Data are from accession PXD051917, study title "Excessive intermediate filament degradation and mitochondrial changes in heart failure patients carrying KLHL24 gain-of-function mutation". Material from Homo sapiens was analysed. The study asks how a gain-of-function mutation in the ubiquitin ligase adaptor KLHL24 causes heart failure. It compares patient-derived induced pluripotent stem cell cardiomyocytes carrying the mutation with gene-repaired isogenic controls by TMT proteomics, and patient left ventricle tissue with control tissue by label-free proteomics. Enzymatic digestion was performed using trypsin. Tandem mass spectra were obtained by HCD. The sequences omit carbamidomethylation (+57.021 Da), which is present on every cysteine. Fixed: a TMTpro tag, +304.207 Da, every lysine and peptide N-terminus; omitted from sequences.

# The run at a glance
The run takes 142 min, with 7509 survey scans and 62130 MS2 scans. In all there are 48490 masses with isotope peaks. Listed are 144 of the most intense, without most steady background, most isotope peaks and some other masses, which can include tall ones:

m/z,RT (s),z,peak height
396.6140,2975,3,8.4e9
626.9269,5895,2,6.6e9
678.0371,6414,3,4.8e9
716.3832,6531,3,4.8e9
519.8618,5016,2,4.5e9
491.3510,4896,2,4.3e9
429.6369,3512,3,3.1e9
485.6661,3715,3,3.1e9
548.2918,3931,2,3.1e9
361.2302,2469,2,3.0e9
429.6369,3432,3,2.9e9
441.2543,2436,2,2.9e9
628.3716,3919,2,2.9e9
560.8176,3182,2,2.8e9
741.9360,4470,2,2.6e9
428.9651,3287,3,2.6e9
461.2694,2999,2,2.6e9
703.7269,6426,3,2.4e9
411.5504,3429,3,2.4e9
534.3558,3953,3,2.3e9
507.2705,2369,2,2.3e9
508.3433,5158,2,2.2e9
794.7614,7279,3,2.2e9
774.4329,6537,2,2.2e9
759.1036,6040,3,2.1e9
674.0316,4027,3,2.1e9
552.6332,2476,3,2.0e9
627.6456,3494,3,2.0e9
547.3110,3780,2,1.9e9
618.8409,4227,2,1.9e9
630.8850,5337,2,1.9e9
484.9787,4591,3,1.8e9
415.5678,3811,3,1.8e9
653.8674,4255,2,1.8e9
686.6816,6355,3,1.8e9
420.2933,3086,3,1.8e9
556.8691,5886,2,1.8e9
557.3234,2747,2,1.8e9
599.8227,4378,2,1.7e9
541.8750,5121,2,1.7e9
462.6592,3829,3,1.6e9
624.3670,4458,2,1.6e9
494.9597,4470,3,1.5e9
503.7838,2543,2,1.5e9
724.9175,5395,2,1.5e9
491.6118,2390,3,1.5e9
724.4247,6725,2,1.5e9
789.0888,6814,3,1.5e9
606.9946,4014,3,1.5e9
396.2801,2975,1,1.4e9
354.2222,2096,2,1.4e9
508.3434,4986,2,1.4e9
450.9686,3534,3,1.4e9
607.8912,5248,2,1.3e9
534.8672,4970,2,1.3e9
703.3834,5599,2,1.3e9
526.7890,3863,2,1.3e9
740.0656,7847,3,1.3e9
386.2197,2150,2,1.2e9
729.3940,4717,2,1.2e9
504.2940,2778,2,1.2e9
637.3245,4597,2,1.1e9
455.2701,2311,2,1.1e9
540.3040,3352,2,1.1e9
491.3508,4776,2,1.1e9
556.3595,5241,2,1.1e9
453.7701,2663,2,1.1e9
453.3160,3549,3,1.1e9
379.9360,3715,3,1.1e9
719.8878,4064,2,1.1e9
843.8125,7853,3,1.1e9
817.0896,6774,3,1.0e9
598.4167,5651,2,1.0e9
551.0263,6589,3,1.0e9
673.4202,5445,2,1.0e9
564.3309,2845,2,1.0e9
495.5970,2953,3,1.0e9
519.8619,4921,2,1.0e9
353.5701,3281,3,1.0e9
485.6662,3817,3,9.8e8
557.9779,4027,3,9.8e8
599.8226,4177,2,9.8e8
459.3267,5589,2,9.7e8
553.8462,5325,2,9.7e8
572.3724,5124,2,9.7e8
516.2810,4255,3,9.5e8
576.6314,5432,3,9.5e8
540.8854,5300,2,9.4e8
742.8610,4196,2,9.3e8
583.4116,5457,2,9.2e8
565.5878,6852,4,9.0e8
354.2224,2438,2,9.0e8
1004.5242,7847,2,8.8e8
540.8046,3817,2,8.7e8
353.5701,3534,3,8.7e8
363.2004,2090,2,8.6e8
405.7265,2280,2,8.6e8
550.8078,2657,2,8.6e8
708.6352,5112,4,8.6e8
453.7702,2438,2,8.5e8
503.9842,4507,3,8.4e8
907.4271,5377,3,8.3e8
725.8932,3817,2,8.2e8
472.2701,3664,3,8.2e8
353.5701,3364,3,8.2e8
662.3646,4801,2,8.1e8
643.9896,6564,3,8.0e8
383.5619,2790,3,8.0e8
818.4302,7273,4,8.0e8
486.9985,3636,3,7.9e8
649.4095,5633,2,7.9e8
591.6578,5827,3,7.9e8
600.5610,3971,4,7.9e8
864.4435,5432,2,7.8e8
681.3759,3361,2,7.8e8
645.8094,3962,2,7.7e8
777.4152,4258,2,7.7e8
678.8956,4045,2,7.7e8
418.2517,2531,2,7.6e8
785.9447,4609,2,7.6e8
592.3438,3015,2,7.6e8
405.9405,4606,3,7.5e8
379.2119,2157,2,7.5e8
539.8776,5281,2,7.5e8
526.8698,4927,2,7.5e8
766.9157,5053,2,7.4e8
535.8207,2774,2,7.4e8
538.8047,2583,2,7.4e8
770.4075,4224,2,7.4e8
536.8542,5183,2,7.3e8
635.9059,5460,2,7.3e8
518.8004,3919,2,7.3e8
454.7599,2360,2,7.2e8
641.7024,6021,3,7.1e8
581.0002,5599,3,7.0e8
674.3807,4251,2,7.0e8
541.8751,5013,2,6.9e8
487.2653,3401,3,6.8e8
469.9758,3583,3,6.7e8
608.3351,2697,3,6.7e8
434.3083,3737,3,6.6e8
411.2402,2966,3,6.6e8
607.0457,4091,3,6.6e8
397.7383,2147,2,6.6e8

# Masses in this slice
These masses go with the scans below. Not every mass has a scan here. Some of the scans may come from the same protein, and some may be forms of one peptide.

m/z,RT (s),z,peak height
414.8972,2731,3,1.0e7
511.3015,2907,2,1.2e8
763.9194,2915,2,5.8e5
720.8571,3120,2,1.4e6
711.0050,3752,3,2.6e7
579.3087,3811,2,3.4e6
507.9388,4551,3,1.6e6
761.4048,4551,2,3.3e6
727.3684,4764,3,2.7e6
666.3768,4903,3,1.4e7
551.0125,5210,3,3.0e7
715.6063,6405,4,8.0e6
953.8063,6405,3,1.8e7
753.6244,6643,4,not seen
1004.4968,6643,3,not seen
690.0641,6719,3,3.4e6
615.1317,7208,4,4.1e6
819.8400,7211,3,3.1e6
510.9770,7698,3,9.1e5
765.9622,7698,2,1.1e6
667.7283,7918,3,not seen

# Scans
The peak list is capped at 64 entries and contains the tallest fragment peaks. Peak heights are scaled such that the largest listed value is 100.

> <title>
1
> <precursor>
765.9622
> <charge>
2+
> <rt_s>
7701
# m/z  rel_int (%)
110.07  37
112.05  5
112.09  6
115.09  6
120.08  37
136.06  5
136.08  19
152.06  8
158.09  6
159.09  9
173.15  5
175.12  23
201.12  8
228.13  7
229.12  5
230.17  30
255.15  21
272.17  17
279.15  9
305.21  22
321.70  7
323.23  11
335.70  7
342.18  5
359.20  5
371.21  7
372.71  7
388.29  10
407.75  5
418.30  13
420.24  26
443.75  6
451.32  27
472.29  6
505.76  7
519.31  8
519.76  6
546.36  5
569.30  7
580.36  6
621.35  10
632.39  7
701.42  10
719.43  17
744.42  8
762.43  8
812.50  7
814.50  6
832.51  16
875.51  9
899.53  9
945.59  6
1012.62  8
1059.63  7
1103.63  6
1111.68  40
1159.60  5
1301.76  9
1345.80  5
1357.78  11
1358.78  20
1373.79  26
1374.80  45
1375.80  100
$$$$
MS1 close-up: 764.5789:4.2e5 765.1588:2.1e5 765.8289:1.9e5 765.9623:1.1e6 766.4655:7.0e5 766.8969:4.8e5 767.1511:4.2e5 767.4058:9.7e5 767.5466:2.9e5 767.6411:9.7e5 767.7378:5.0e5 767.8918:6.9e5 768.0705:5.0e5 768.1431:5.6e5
Leading candidate: DVLSLLNLSPR
Match confidence: 99%
Lower-ranked matches: none
Explained peaks: {"R-NH3 immonium": 112.09, "y1-NH3": 158.09, "y1": 175.12, "y2-NH3": 255.15, "y2": 272.17, "tag ion": 305.21, "y3-NH3": 342.18, "y3": 359.20, "b1": 420.24, "y4": 472.29, "b2": 519.31, "y5-NH3": 569.30, "b3": 632.39, "b4-H2O": 701.42, "b4": 719.43, "y7": 812.50, "b5-H2O": 814.50, "b5": 832.51, "y8": 899.53, "b6": 945.59, "y9": 1012.62, "b7": 1059.63, "y10": 1111.68}

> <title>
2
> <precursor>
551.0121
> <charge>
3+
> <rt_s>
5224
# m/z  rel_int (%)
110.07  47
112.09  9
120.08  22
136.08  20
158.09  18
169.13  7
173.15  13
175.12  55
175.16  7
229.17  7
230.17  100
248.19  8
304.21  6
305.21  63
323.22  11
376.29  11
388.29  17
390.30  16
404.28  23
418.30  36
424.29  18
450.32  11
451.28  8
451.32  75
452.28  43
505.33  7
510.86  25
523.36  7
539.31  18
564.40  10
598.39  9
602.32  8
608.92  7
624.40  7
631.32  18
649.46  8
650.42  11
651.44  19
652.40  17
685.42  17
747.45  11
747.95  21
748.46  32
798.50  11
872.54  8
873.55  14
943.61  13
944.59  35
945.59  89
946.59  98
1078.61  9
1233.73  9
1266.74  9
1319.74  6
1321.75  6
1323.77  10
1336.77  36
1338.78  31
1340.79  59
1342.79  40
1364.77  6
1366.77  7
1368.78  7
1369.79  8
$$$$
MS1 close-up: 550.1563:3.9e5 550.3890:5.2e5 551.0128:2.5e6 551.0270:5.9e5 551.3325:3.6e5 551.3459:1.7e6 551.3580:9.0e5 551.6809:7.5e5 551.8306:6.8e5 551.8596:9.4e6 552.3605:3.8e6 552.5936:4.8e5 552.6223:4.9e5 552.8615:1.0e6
Leading candidate: ILGKPVMER
Match confidence: 90%
Lower-ranked matches: none
Explained peaks: {"R-NH3 immonium": 112.09, "y1-NH3": 158.09, "y1": 175.12, "tag ion": 305.21, "a1": 390.30, "b1": 418.30, "b4^2": 510.86, "b6^2": 608.92, "y5": 631.32, "y8": 1233.73}

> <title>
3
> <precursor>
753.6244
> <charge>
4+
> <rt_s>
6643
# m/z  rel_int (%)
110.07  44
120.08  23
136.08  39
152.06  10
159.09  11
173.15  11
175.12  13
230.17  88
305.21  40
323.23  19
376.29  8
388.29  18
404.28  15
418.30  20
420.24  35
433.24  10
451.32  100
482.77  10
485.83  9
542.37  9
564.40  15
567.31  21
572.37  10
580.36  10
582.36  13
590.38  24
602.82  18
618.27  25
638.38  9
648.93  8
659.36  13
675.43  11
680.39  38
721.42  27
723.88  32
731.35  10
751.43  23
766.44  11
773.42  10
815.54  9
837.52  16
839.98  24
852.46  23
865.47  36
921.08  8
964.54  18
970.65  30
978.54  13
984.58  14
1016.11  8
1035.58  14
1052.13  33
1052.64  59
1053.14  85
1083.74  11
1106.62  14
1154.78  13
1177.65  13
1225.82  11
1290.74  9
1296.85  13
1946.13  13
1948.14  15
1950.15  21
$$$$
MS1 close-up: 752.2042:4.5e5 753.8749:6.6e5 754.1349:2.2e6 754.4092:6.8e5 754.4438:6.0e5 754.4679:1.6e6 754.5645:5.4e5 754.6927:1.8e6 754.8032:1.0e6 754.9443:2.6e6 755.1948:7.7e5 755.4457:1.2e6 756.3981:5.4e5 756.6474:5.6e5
Leading candidate: ALGYHTQELEVYQELSDLPGECR
Match confidence: 90%
Lower-ranked matches: none
Explained peaks: {"H immonium": 110.07, "Y immonium": 136.08, "y1": 175.12, "tag ion": 305.21, "b8^2": 602.82, "y5": 618.27, "b9^2": 659.36, "b10^2": 723.88, "y6": 731.35, "b11^2": 773.42}

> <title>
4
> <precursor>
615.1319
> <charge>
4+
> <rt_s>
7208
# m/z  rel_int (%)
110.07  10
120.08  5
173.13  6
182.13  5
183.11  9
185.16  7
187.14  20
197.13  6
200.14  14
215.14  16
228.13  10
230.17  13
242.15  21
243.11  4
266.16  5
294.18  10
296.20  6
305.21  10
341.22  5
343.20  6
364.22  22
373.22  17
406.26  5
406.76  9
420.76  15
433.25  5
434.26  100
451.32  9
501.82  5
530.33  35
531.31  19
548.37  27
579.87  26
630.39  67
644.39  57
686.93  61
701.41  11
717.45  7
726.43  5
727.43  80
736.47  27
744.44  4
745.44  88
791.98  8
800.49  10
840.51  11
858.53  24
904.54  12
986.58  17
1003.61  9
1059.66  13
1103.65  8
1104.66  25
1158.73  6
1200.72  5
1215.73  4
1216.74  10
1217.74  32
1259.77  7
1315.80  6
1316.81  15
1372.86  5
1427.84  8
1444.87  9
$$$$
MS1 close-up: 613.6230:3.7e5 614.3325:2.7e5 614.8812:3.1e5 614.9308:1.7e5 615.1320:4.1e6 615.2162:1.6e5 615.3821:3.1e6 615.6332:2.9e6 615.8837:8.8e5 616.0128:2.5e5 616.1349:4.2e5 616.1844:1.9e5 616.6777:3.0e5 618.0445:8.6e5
Leading candidate: EPLTIQVLTVGNALRPK
Match confidence: 99%
Lower-ranked matches: none
Explained peaks: {"int(LT-CO)": 187.14, "int(LT-H2O)": 197.13, "int(QV-CO)": 200.14, "int(LT)": 215.14, "int(QV)": 228.13, "int(IQ)": 242.15, "int(GNA)": 243.11, "tag ion": 305.21, "int(IQV)": 341.22, "int(TIQ)": 343.20, "a1": 406.26, "b1": 434.26, "y1": 451.32, "y6^2": 501.82, "y7^2": 530.33, "b2": 531.31, "y2": 548.37, "y8^2": 579.87, "y9^2": 630.39, "b3": 644.39, "y10^2": 686.93, "a4": 717.45, "b4-H2O": 727.43, "y11^2": 736.47, "b4": 745.44, "y12-NH3^2": 791.98, "y12^2": 800.49, "b5-H2O": 840.51, "b5": 858.53, "b6": 986.58, "y7": 1059.66, "y8": 1158.73, "y9": 1259.77, "y10": 1372.86}

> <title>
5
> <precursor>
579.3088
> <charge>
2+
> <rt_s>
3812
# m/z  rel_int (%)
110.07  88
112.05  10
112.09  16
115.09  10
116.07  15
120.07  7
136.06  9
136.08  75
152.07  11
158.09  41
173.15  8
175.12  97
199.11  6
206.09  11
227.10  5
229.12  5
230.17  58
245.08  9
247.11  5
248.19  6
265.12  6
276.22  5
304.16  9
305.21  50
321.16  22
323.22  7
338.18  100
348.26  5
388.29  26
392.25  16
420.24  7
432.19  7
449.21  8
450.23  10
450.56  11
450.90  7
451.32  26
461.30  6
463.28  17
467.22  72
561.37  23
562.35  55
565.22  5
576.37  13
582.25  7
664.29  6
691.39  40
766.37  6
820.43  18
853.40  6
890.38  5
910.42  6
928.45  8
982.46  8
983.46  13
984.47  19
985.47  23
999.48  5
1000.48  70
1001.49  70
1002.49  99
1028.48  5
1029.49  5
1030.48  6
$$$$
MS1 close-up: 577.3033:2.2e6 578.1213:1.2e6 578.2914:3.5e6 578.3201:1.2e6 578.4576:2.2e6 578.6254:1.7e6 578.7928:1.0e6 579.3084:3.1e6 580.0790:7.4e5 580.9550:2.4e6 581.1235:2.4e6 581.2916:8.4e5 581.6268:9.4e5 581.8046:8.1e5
Leading candidate: SALDEYR
Match confidence: 99%
Lower-ranked matches: none
Explained peaks: {"R-NH3 immonium": 112.09, "Y immonium": 136.08, "y1-NH3": 158.09, "y1": 175.12, "tag ion": 305.21, "y2-NH3": 321.16, "y2": 338.18, "b1": 392.25, "y3-H2O": 449.21, "b2": 463.28, "y3": 467.22, "y4-NH3": 565.22, "b3": 576.37, "y4": 582.25, "b4": 691.39, "y6": 766.37, "b5": 820.43}

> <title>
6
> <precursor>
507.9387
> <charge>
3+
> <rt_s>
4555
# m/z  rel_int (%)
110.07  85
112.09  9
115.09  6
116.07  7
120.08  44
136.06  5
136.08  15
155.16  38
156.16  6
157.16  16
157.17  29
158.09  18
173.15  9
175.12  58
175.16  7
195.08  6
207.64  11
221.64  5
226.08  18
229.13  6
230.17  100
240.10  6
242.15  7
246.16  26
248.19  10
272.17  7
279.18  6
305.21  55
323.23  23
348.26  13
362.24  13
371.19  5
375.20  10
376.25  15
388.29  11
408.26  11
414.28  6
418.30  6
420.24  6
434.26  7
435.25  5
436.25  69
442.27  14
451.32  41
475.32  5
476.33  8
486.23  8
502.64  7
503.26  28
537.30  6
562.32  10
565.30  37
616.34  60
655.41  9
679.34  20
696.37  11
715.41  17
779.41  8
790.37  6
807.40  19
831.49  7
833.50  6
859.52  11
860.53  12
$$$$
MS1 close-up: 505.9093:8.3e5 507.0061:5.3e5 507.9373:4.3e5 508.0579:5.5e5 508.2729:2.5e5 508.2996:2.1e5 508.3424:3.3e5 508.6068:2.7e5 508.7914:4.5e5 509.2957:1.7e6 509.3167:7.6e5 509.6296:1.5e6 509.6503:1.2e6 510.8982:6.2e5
Leading candidate: MENQVLQEAR
Match confidence: 99%
Lower-ranked matches: none
Explained peaks: {"R-NH3 immonium": 112.09, "y1-NH3": 158.09, "y1": 175.12, "y2-NH3": 229.13, "y2": 246.16, "tag ion": 305.21, "int(LQE)": 371.19, "y3": 375.20, "a1": 408.26, "b1": 436.25, "y4-NH3": 486.23, "y4": 503.26, "a2": 537.30, "b2": 565.30, "y5": 616.34, "b3": 679.34, "y6": 715.41, "a4": 779.41, "b4-NH3": 790.37, "b4": 807.40}

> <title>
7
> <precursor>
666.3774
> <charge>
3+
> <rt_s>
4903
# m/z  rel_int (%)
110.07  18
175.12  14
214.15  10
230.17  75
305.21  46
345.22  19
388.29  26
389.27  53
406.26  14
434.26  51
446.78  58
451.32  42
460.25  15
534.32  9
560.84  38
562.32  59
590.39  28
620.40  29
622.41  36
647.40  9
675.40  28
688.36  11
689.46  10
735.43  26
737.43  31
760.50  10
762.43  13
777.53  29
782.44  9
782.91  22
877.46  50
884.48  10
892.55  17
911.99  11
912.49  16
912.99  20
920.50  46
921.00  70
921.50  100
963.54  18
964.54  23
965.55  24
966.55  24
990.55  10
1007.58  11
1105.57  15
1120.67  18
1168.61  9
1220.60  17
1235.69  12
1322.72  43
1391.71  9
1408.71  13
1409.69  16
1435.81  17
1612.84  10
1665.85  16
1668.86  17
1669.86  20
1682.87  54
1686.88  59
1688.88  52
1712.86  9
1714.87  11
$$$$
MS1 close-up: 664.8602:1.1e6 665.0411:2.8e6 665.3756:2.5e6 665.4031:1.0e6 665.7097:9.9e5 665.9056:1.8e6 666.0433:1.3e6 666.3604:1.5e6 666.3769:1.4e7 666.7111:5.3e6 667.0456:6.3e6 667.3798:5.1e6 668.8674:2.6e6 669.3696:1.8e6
Leading candidate: EQISDIDDAVRK
Match confidence: 99%
Lower-ranked matches: none
Explained peaks: {"tag ion": 305.21, "y4^2": 389.27, "a1": 406.26, "b1": 434.26, "y5^2": 446.78, "y1": 451.32, "a2": 534.32, "y7^2": 560.84, "b2": 562.32, "y2-NH3": 590.39, "a3": 647.40, "b3": 675.40, "y3-NH3": 689.46, "y4-NH3": 760.50, "b4": 762.43, "y4": 777.53, "y11^2": 782.44, "b5": 877.46, "y5": 892.55, "b6": 990.55, "y6": 1007.58, "b7": 1105.57, "y7": 1120.67, "b8": 1220.60, "y8": 1235.69, "y9": 1322.72, "y10": 1435.81}

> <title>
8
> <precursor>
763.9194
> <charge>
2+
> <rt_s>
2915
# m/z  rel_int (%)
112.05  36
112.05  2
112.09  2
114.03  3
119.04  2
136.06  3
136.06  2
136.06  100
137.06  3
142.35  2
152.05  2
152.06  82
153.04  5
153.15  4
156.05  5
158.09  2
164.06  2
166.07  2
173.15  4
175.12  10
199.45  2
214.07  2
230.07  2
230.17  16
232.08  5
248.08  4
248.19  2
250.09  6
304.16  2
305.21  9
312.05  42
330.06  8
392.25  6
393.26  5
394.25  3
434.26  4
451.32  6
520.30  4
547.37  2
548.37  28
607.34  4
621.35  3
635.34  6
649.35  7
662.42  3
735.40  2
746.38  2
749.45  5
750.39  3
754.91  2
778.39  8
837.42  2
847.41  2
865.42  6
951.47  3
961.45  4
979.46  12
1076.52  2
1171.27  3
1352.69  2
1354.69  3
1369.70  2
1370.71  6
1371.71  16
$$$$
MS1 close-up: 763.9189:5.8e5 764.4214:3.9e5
Leading candidate: SQEESNPK
Match confidence: 99%
Lower-ranked matches: none
Explained peaks: {"tag ion": 305.21, "b1": 392.25, "y1": 451.32, "b2": 520.30, "y2": 548.37, "a3": 621.35, "b3": 649.35, "y3": 662.42, "y4": 749.45, "a4": 750.39, "p-H2O^2": 754.91, "b4": 778.39, "a5": 837.42, "b5-H2O": 847.41, "b5": 865.42, "a6": 951.47, "b6-H2O": 961.45, "b6": 979.46, "b7": 1076.52}

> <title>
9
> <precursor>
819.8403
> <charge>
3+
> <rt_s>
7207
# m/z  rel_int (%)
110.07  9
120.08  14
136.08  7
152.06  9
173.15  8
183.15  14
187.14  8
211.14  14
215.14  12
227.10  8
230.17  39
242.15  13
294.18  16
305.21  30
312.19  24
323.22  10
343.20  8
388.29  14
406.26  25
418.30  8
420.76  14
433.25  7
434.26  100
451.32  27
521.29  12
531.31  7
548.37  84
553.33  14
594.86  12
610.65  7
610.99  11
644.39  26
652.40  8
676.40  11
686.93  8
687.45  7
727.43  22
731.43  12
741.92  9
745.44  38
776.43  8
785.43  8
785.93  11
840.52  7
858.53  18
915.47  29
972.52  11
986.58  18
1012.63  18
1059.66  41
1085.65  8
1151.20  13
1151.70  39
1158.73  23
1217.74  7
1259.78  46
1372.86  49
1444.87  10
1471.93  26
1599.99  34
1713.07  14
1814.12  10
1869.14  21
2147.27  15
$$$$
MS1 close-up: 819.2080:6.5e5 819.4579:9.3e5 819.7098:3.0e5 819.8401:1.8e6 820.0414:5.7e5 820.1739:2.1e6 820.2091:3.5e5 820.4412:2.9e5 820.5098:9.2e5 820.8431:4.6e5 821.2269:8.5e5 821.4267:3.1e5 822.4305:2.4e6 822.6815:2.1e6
Same neutral mass as scan 4, in a different charge state and at about the same time. Recurring here: that scan's b6, y1, y2, y7, y8, y9, y10 and y10^2.
Leading candidate: EPLTIQVLTVGNALRPK
Match confidence: 99%
Lower-ranked matches: none
Explained peaks: {"int(PL-CO)": 183.15, "int(LT-CO)": 187.14, "int(PL)": 211.14, "int(LT)": 215.14, "int(IQ)": 242.15, "int(PLT-H2O)": 294.18, "tag ion": 305.21, "int(PLT)": 312.19, "int(TIQ)": 343.20, "a1": 406.26, "b1": 434.26, "y1": 451.32, "b2": 531.31, "y2": 548.37, "int(PLTIQ)": 553.33, "b3": 644.39, "int(PLTIQV)": 652.40, "y10^2": 686.93, "y3-NH3": 687.45, "b4-H2O": 727.43, "b4": 745.44, "b5-H2O": 840.52, "b5": 858.53, "b6": 986.58, "y16^2": 1012.63, "y7": 1059.66, "b7": 1085.65, "y8": 1158.73, "y9": 1259.78, "y10": 1372.86, "y11": 1471.93, "y12": 1599.99, "y13": 1713.07, "y14": 1814.12}

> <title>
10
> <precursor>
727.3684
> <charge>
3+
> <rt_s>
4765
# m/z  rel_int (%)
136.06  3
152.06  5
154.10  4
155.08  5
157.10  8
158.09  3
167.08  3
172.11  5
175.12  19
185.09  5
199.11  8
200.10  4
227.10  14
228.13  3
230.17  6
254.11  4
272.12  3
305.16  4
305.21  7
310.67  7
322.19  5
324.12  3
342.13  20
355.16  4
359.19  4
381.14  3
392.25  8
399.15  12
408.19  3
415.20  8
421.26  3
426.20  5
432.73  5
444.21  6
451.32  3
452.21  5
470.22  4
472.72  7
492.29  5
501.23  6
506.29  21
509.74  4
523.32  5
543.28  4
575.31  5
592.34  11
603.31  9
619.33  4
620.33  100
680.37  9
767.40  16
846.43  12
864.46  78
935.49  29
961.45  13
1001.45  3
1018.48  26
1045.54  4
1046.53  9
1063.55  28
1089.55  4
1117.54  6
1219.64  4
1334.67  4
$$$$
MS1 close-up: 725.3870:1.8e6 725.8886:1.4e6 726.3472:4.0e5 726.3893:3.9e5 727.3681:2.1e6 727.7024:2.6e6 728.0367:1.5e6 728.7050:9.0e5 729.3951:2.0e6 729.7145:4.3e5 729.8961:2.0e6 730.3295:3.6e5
Leading candidate: SNNPEDGVQAPSSTAVFR
Match confidence: 99%
Lower-ranked matches: none
Explained peaks: {"int(GV)": 157.10, "y1-NH3": 158.09, "int(PS-H2O)": 167.08, "int(QA-CO)": 172.11, "y1": 175.12, "int(PS)": 185.09, "int(PE-CO)": 199.11, "int(QA)": 200.10, "int(PE)": 227.10, "int(VQ)": 228.13, "int(DGV)": 272.12, "y2-NH3": 305.16, "tag ion": 305.21, "y2": 322.19, "int(PED-H2O)": 324.12, "int(PED)": 342.13, "int(STAV)": 359.19, "b1": 392.25, "int(PEDG)": 399.15, "y3": 421.26, "y8^2": 432.73, "int(PSSTA)": 444.21, "y4": 492.29, "b2": 506.29, "int(PSSTAV)": 543.28, "a3": 592.34, "b3-NH3": 603.31, "b3": 620.33, "y6": 680.37, "y7": 767.40, "b5": 846.43, "y8": 864.46, "y9": 935.49, "b6": 961.45, "b7-NH3": 1001.45, "b7": 1018.48, "y10-H2O": 1045.54, "y10-NH3": 1046.53, "y10": 1063.55, "a8": 1089.55, "b8": 1117.54, "y12": 1219.64, "y13": 1334.67}

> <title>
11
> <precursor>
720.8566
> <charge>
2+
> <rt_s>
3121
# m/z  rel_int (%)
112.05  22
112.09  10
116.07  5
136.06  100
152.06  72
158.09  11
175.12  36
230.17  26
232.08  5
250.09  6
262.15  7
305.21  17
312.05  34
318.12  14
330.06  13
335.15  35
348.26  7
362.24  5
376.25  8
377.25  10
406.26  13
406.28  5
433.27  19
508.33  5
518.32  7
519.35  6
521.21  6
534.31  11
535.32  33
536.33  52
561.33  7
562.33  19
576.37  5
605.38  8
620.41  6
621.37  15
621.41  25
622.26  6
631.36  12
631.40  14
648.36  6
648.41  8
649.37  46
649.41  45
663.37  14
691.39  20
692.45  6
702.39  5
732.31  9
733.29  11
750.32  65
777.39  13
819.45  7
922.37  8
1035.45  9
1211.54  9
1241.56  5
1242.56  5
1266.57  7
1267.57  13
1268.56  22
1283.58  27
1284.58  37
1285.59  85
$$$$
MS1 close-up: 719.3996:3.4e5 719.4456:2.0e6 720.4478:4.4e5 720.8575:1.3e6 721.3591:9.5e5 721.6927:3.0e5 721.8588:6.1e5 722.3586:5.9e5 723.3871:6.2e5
Leading candidate: TLGDQTGECR
Match confidence: 99%
Lower-ranked matches: none
Explained peaks: {"R-NH3 immonium": 112.09, "y1-NH3": 158.09, "y1": 175.12, "tag ion": 305.21, "y2-NH3": 318.12, "y2": 335.15, "b1": 406.26, "b2": 519.35, "y4": 521.21, "b3": 576.37, "y5": 622.26, "b4": 691.39, "y6-H2O": 732.31, "y6-NH3": 733.29, "y6": 750.32, "b5": 819.45, "y8": 922.37, "y9": 1035.45}

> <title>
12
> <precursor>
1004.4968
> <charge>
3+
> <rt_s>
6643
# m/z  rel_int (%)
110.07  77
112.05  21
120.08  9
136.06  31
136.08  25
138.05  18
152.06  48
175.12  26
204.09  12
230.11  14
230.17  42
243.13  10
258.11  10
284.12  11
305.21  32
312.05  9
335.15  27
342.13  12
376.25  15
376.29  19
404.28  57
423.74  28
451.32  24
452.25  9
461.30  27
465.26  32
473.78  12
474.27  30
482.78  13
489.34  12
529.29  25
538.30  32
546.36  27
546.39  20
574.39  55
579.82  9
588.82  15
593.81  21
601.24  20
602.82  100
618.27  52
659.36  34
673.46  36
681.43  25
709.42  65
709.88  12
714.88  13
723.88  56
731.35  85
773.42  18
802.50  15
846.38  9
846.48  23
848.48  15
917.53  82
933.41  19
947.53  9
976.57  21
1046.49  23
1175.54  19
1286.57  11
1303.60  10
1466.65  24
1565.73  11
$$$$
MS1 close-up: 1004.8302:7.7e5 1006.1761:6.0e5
Same neutral mass as scan 3, at another charge and at about the same time. Recurring here: scan 3's b8^2, b9^2, b10^2, b11^2, y1, y5 and y6.
Leading candidate: ALGYHTQELEVYQELSDLPGECR
Match confidence: 99%
Lower-ranked matches: none
Explained peaks: {"H immonium": 110.07, "Y immonium": 136.08, "y1": 175.12, "int(TQ)": 230.11, "int(EL)": 243.13, "int(QE)": 258.11, "int(PGE)": 284.12, "tag ion": 305.21, "y2": 335.15, "b1": 376.25, "b5^2": 423.74, "b6-H2O^2": 465.26, "b6^2": 474.27, "b2": 489.34, "b7-H2O^2": 529.29, "b7^2": 538.30, "b3": 546.36, "b8-H2O^2": 593.81, "y5-NH3": 601.24, "b8^2": 602.82, "y5": 618.27, "b9^2": 659.36, "a4": 681.43, "b4": 709.42, "b10-H2O^2": 714.88, "b10^2": 723.88, "y6": 731.35, "b11^2": 773.42, "y7": 846.38, "b5": 846.48, "y8": 933.41, "b6": 947.53, "y9": 1046.49, "y10": 1175.54, "y11-NH3": 1286.57, "y11": 1303.60, "y12": 1466.65, "y13": 1565.73}

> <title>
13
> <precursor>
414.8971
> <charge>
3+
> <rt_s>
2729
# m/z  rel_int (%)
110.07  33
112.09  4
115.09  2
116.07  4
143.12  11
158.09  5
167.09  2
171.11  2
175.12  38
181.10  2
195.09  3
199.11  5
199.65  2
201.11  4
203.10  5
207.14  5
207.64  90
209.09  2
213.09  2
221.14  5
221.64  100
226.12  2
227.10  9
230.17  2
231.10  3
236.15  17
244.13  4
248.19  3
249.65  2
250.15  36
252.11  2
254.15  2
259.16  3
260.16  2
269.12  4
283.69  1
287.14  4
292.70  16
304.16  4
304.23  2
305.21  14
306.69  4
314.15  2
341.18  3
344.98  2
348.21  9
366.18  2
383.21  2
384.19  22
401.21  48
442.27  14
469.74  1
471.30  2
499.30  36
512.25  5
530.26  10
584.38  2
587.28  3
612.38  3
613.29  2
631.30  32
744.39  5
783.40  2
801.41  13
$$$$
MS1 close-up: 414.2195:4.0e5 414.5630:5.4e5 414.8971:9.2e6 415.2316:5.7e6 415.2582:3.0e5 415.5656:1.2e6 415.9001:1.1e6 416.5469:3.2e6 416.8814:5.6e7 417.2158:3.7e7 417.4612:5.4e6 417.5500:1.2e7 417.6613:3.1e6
Leading candidate: HGLTEPER
Match confidence: 99%
Lower-ranked matches: none
Explained peaks: {"H immonium": 110.07, "R-NH3 immonium": 112.09, "int(GL-CO)": 143.12, "y1-NH3": 158.09, "int(GL)": 171.11, "y1": 175.12, "int(EP-CO)": 199.11, "y3^2": 201.11, "int(TE-CO)": 203.10, "int(EP-H2O)": 209.09, "int(TE-H2O)": 213.09, "b1^2": 221.64, "int(EP)": 227.10, "int(TE)": 231.10, "b2^2": 250.15, "y2-NH3": 287.14, "y2": 304.16, "tag ion": 305.21, "b3^2": 306.69, "b4-H2O^2": 348.21, "y3-H2O": 383.21, "y3-NH3": 384.19, "y3": 401.21, "b1": 442.27, "a2": 471.30, "b2": 499.30, "y4-H2O": 512.25, "y4": 530.26, "a3": 584.38, "b3": 612.38, "y5-H2O": 613.29, "y5": 631.30, "y6": 744.39, "y7-H2O": 783.40, "y7": 801.41}

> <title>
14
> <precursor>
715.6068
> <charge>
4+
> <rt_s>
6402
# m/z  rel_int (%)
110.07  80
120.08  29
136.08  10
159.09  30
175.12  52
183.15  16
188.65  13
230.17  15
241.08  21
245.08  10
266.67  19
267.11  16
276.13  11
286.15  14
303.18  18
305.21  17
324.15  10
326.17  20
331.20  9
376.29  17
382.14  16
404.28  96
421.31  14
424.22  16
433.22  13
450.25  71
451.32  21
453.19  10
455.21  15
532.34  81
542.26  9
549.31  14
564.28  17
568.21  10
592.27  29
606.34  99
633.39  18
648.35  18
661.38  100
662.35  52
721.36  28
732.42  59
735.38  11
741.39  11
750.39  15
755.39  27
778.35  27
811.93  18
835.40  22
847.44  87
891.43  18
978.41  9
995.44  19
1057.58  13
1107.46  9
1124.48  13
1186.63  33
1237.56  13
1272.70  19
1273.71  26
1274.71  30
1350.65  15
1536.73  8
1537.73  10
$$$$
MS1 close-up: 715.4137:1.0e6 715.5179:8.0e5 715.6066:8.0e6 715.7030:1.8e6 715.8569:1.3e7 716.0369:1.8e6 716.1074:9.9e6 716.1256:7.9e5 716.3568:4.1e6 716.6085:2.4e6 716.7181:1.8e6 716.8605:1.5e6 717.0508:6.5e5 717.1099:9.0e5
Leading candidate: VQEAPIDEHWIIECNDGVFQR
Match confidence: 99%
Lower-ranked matches: none
Explained peaks: {"H immonium": 110.07, "F immonium": 120.08, "W immonium": 159.09, "y1": 175.12, "int(DE)": 245.08, "int(EH)": 267.11, "int(FQ)": 276.13, "y2-NH3": 286.15, "y2": 303.18, "tag ion": 305.21, "int(HW)": 324.15, "int(PID)": 326.17, "a1": 376.29, "int(DEH)": 382.14, "b1": 404.28, "y3-NH3": 433.22, "y3": 450.25, "int(EHW)": 453.19, "int(PIDE)": 455.21, "b2": 532.34, "y4": 549.31, "int(DEHW)": 568.21, "int(PIDEH)": 592.27, "y5": 606.34, "a3": 633.39, "b3": 661.38, "b9^2": 662.35, "y6": 721.36, "b4": 732.42, "b10^2": 755.39, "int(PIDEHW)": 778.35, "b11^2": 811.93, "y7": 835.40, "y8-NH3": 978.41, "y8": 995.44, "b7": 1057.58, "y9-NH3": 1107.46, "y9": 1124.48, "b8": 1186.63, "y10": 1237.56, "y11": 1350.65, "y12": 1536.73, "y12 iso1": 1537.73}

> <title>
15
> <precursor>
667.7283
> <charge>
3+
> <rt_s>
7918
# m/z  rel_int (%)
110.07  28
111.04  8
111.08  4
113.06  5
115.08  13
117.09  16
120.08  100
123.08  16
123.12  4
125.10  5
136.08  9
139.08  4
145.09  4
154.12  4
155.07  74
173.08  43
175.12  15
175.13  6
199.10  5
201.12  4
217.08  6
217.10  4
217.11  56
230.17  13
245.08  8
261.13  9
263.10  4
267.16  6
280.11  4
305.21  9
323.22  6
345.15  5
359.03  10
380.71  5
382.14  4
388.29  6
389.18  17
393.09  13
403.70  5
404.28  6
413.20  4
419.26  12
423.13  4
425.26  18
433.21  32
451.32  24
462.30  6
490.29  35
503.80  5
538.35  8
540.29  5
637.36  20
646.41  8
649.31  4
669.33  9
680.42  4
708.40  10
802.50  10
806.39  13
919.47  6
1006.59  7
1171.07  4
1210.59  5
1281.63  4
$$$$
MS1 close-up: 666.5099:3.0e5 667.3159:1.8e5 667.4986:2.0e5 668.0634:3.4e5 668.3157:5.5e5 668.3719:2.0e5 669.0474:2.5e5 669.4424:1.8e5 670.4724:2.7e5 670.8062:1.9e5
Leading candidate: VLEVGFGMAIAASK
Match confidence: 99%
Lower-ranked matches: none
Explained peaks: {"F immonium": 120.08, "tag ion": 305.21, "b1": 404.28, "int(EVGF)": 433.21, "y1": 451.32, "y2": 538.35, "b3": 646.41, "y4": 680.42, "b5": 802.50, "b7": 1006.59}

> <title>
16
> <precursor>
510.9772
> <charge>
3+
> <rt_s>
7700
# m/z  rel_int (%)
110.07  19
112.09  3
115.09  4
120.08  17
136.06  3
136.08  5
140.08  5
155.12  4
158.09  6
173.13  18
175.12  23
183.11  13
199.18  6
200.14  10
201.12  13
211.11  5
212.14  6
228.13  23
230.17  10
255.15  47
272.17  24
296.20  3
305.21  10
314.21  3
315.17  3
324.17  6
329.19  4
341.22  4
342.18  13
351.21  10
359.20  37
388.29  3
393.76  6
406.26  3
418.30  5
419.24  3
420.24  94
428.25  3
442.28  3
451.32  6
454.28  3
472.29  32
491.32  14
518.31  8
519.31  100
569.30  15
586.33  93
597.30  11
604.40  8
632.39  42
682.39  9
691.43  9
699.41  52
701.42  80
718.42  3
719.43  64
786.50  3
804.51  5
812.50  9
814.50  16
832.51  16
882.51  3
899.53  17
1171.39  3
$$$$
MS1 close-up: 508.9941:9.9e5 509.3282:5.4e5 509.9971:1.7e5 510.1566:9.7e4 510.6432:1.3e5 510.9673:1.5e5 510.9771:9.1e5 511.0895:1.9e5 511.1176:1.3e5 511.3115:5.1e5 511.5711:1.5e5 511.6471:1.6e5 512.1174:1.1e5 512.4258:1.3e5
The same neutral mass as scan 1, at another charge and at about the same time. Shared peaks include scan 1's b4, b5, y1, y2, y3, y4, y7 and y8.
Leading candidate: DVLSLLNLSPR
Match confidence: 99%
Lower-ranked matches: none
Explained peaks: {"R-NH3 immonium": 112.09, "y1-NH3": 158.09, "int(LS-CO)": 173.13, "y1": 175.12, "int(LS-H2O)": 183.11, "int(LS)": 201.12, "y4-NH3^2": 228.13, "y2-NH3": 255.15, "y2": 272.17, "int(LSL-H2O)": 296.20, "tag ion": 305.21, "int(LSL)": 314.21, "int(NLS)": 315.17, "int(LLN)": 341.22, "y3-NH3": 342.18, "y3": 359.20, "b1": 420.24, "int(SLLN)": 428.25, "y4-H2O": 454.28, "y4": 472.29, "a2": 491.32, "b2": 519.31, "y5-NH3": 569.30, "y5": 586.33, "a3": 604.40, "b3": 632.39, "y6-NH3": 682.39, "a4": 691.43, "y6": 699.41, "b4-H2O": 701.42, "b4": 719.43, "a5": 804.51, "y7": 812.50, "b5-H2O": 814.50, "b5": 832.51, "y8-NH3": 882.51, "y8": 899.53}

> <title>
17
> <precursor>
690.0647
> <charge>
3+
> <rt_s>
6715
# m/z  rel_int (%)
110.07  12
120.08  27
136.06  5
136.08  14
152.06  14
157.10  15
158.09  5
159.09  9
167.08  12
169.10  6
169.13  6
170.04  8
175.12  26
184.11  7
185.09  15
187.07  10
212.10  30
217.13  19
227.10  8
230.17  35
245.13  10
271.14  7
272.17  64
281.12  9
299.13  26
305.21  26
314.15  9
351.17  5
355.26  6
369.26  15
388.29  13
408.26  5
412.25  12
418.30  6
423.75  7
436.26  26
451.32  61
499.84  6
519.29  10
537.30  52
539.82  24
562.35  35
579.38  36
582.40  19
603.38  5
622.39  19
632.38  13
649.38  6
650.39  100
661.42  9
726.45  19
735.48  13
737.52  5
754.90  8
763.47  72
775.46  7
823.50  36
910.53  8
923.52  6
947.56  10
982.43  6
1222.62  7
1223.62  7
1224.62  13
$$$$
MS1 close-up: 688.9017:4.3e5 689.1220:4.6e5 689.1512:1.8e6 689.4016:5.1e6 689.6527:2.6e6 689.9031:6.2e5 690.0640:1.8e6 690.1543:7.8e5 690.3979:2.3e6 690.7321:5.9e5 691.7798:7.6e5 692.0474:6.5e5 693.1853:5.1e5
Leading candidate: MTLIPSPNSPFQK
Match confidence: 99%
Lower-ranked matches: none
Explained peaks: {"F immonium": 120.08, "int(PS-CO)": 157.10, "int(PS-H2O)": 167.08, "int(PN-CO)": 184.11, "int(PS)": 185.09, "int(PN)": 212.10, "int(PF-CO)": 217.13, "int(PF)": 245.13, "int(SPN-H2O)": 281.12, "int(SPN)": 299.13, "tag ion": 305.21, "a1": 408.26, "y4^2": 412.25, "b1": 436.26, "y1": 451.32, "b2-H2O": 519.29, "b2": 537.30, "y2-NH3": 562.35, "y2": 579.38, "a3": 622.39, "b3-H2O": 632.38, "b3": 650.39, "y3": 726.45, "a4": 735.48, "b4": 763.47, "y4": 823.50, "y5": 910.53, "b6": 947.56}

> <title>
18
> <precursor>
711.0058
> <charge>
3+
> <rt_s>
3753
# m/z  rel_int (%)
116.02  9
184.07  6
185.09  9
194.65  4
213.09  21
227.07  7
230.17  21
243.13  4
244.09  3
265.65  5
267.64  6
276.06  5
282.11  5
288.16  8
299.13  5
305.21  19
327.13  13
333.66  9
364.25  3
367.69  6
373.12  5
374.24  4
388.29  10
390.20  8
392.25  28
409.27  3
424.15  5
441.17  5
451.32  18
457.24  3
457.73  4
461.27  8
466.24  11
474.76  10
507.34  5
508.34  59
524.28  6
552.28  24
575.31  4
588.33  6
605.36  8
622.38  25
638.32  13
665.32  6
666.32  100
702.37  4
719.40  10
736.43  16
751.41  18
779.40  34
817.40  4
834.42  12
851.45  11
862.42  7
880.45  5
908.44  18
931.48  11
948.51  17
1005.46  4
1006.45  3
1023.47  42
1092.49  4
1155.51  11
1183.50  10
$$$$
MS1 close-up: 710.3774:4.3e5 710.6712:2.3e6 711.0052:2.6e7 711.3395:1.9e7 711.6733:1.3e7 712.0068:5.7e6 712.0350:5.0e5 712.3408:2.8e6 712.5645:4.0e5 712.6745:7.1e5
Leading candidate: SCNLEDCPDNNGK
Match confidence: 99%
Lower-ranked matches: none
Explained peaks: {"int(PD-CO)": 185.09, "int(PD)": 213.09, "int(LE)": 243.13, "int(DC)": 276.06, "tag ion": 305.21, "int(PDN)": 327.13, "a1": 364.25, "int(DCP)": 373.12, "b1": 392.25, "int(PDNN)": 441.17, "y1": 451.32, "y6-NH3^2": 466.24, "y6^2": 474.76, "y2": 508.34, "a2": 524.28, "b2": 552.28, "y3-NH3": 605.36, "y3": 622.38, "a3": 638.32, "b3": 666.32, "y4-NH3": 719.40, "y4": 736.43, "a4": 751.41, "b4": 779.40, "y5-NH3": 834.42, "y5": 851.45, "a5": 880.45, "b5": 908.44, "y6-NH3": 931.48, "y6": 948.51, "b6-H2O": 1005.46, "b6-NH3": 1006.45, "b6": 1023.47, "a7": 1155.51, "b7": 1183.50}

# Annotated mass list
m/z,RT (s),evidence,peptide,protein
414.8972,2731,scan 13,HGLTEPER,ARFGEF2
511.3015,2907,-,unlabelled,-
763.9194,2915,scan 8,SQEESNPK,TTC28
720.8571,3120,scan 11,TLGDQTGECR,TTC28
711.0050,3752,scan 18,SCNLEDCPDNNGK,ADAMTS1
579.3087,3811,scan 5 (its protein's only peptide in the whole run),SALDEYR,RPS19BP1 (rests on one peptide)
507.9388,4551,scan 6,MENQVLQEAR,ARFGEF2
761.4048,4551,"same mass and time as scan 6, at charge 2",MENQVLQEAR,ARFGEF2
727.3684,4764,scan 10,SNNPEDGVQAPSSTAVFR,TTC28
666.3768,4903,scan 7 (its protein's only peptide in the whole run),EQISDIDDAVRK,SUB1 (rests on one peptide)
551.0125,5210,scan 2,ILGKPVMER,GAMT
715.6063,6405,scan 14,VQEAPIDEHWIIECNDGVFQR,GAMT
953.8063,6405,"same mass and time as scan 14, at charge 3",VQEAPIDEHWIIECNDGVFQR,GAMT
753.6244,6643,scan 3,ALGYHTQELEVYQELSDLPGECR,TTC28
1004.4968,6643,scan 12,ALGYHTQELEVYQELSDLPGECR,TTC28
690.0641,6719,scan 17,MTLIPSPNSPFQK,TTC28
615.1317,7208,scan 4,EPLTIQVLTVGNALRPK,ADAMTS1
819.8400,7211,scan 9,EPLTIQVLTVGNALRPK,ADAMTS1
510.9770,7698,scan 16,DVLSLLNLSPR,TTC28
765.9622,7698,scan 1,DVLSLLNLSPR,TTC28
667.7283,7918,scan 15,VLEVGFGMAIAASK,GAMT

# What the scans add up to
- Scans 1, 3, 8, 10, 11, 12, 16 and 17: 6 peptides of Tetratricopeptide repeat protein 28 (TTC28, Q96AY4). These scans cover residues 266-275, 773-795, 2112-2124, 2149-2156, 2190-2207 and 2390-2400 of its 2481 residues.
- Scans 2, 14 and 15: 3 peptides of Guanidinoacetate N-methyltransferase (GAMT, Q14353). These scans cover residues 36-44 and 64-98 of its 236 residues.
- Scans 4, 9 and 18: 2 peptides of A disintegrin and metalloproteinase with thrombospondin motifs 1 (ADAMTS1, Q9UHI8). These scans cover residues 607-619 and 819-835 of its 967 residues.
- Scans 6 and 13: 2 peptides of Brefeldin A-inhibited guanine nucleotide-exchange protein 2 (ARFGEF2, Q9Y6D5). These scans cover residues 197-206 and 308-315 of its 1785 residues.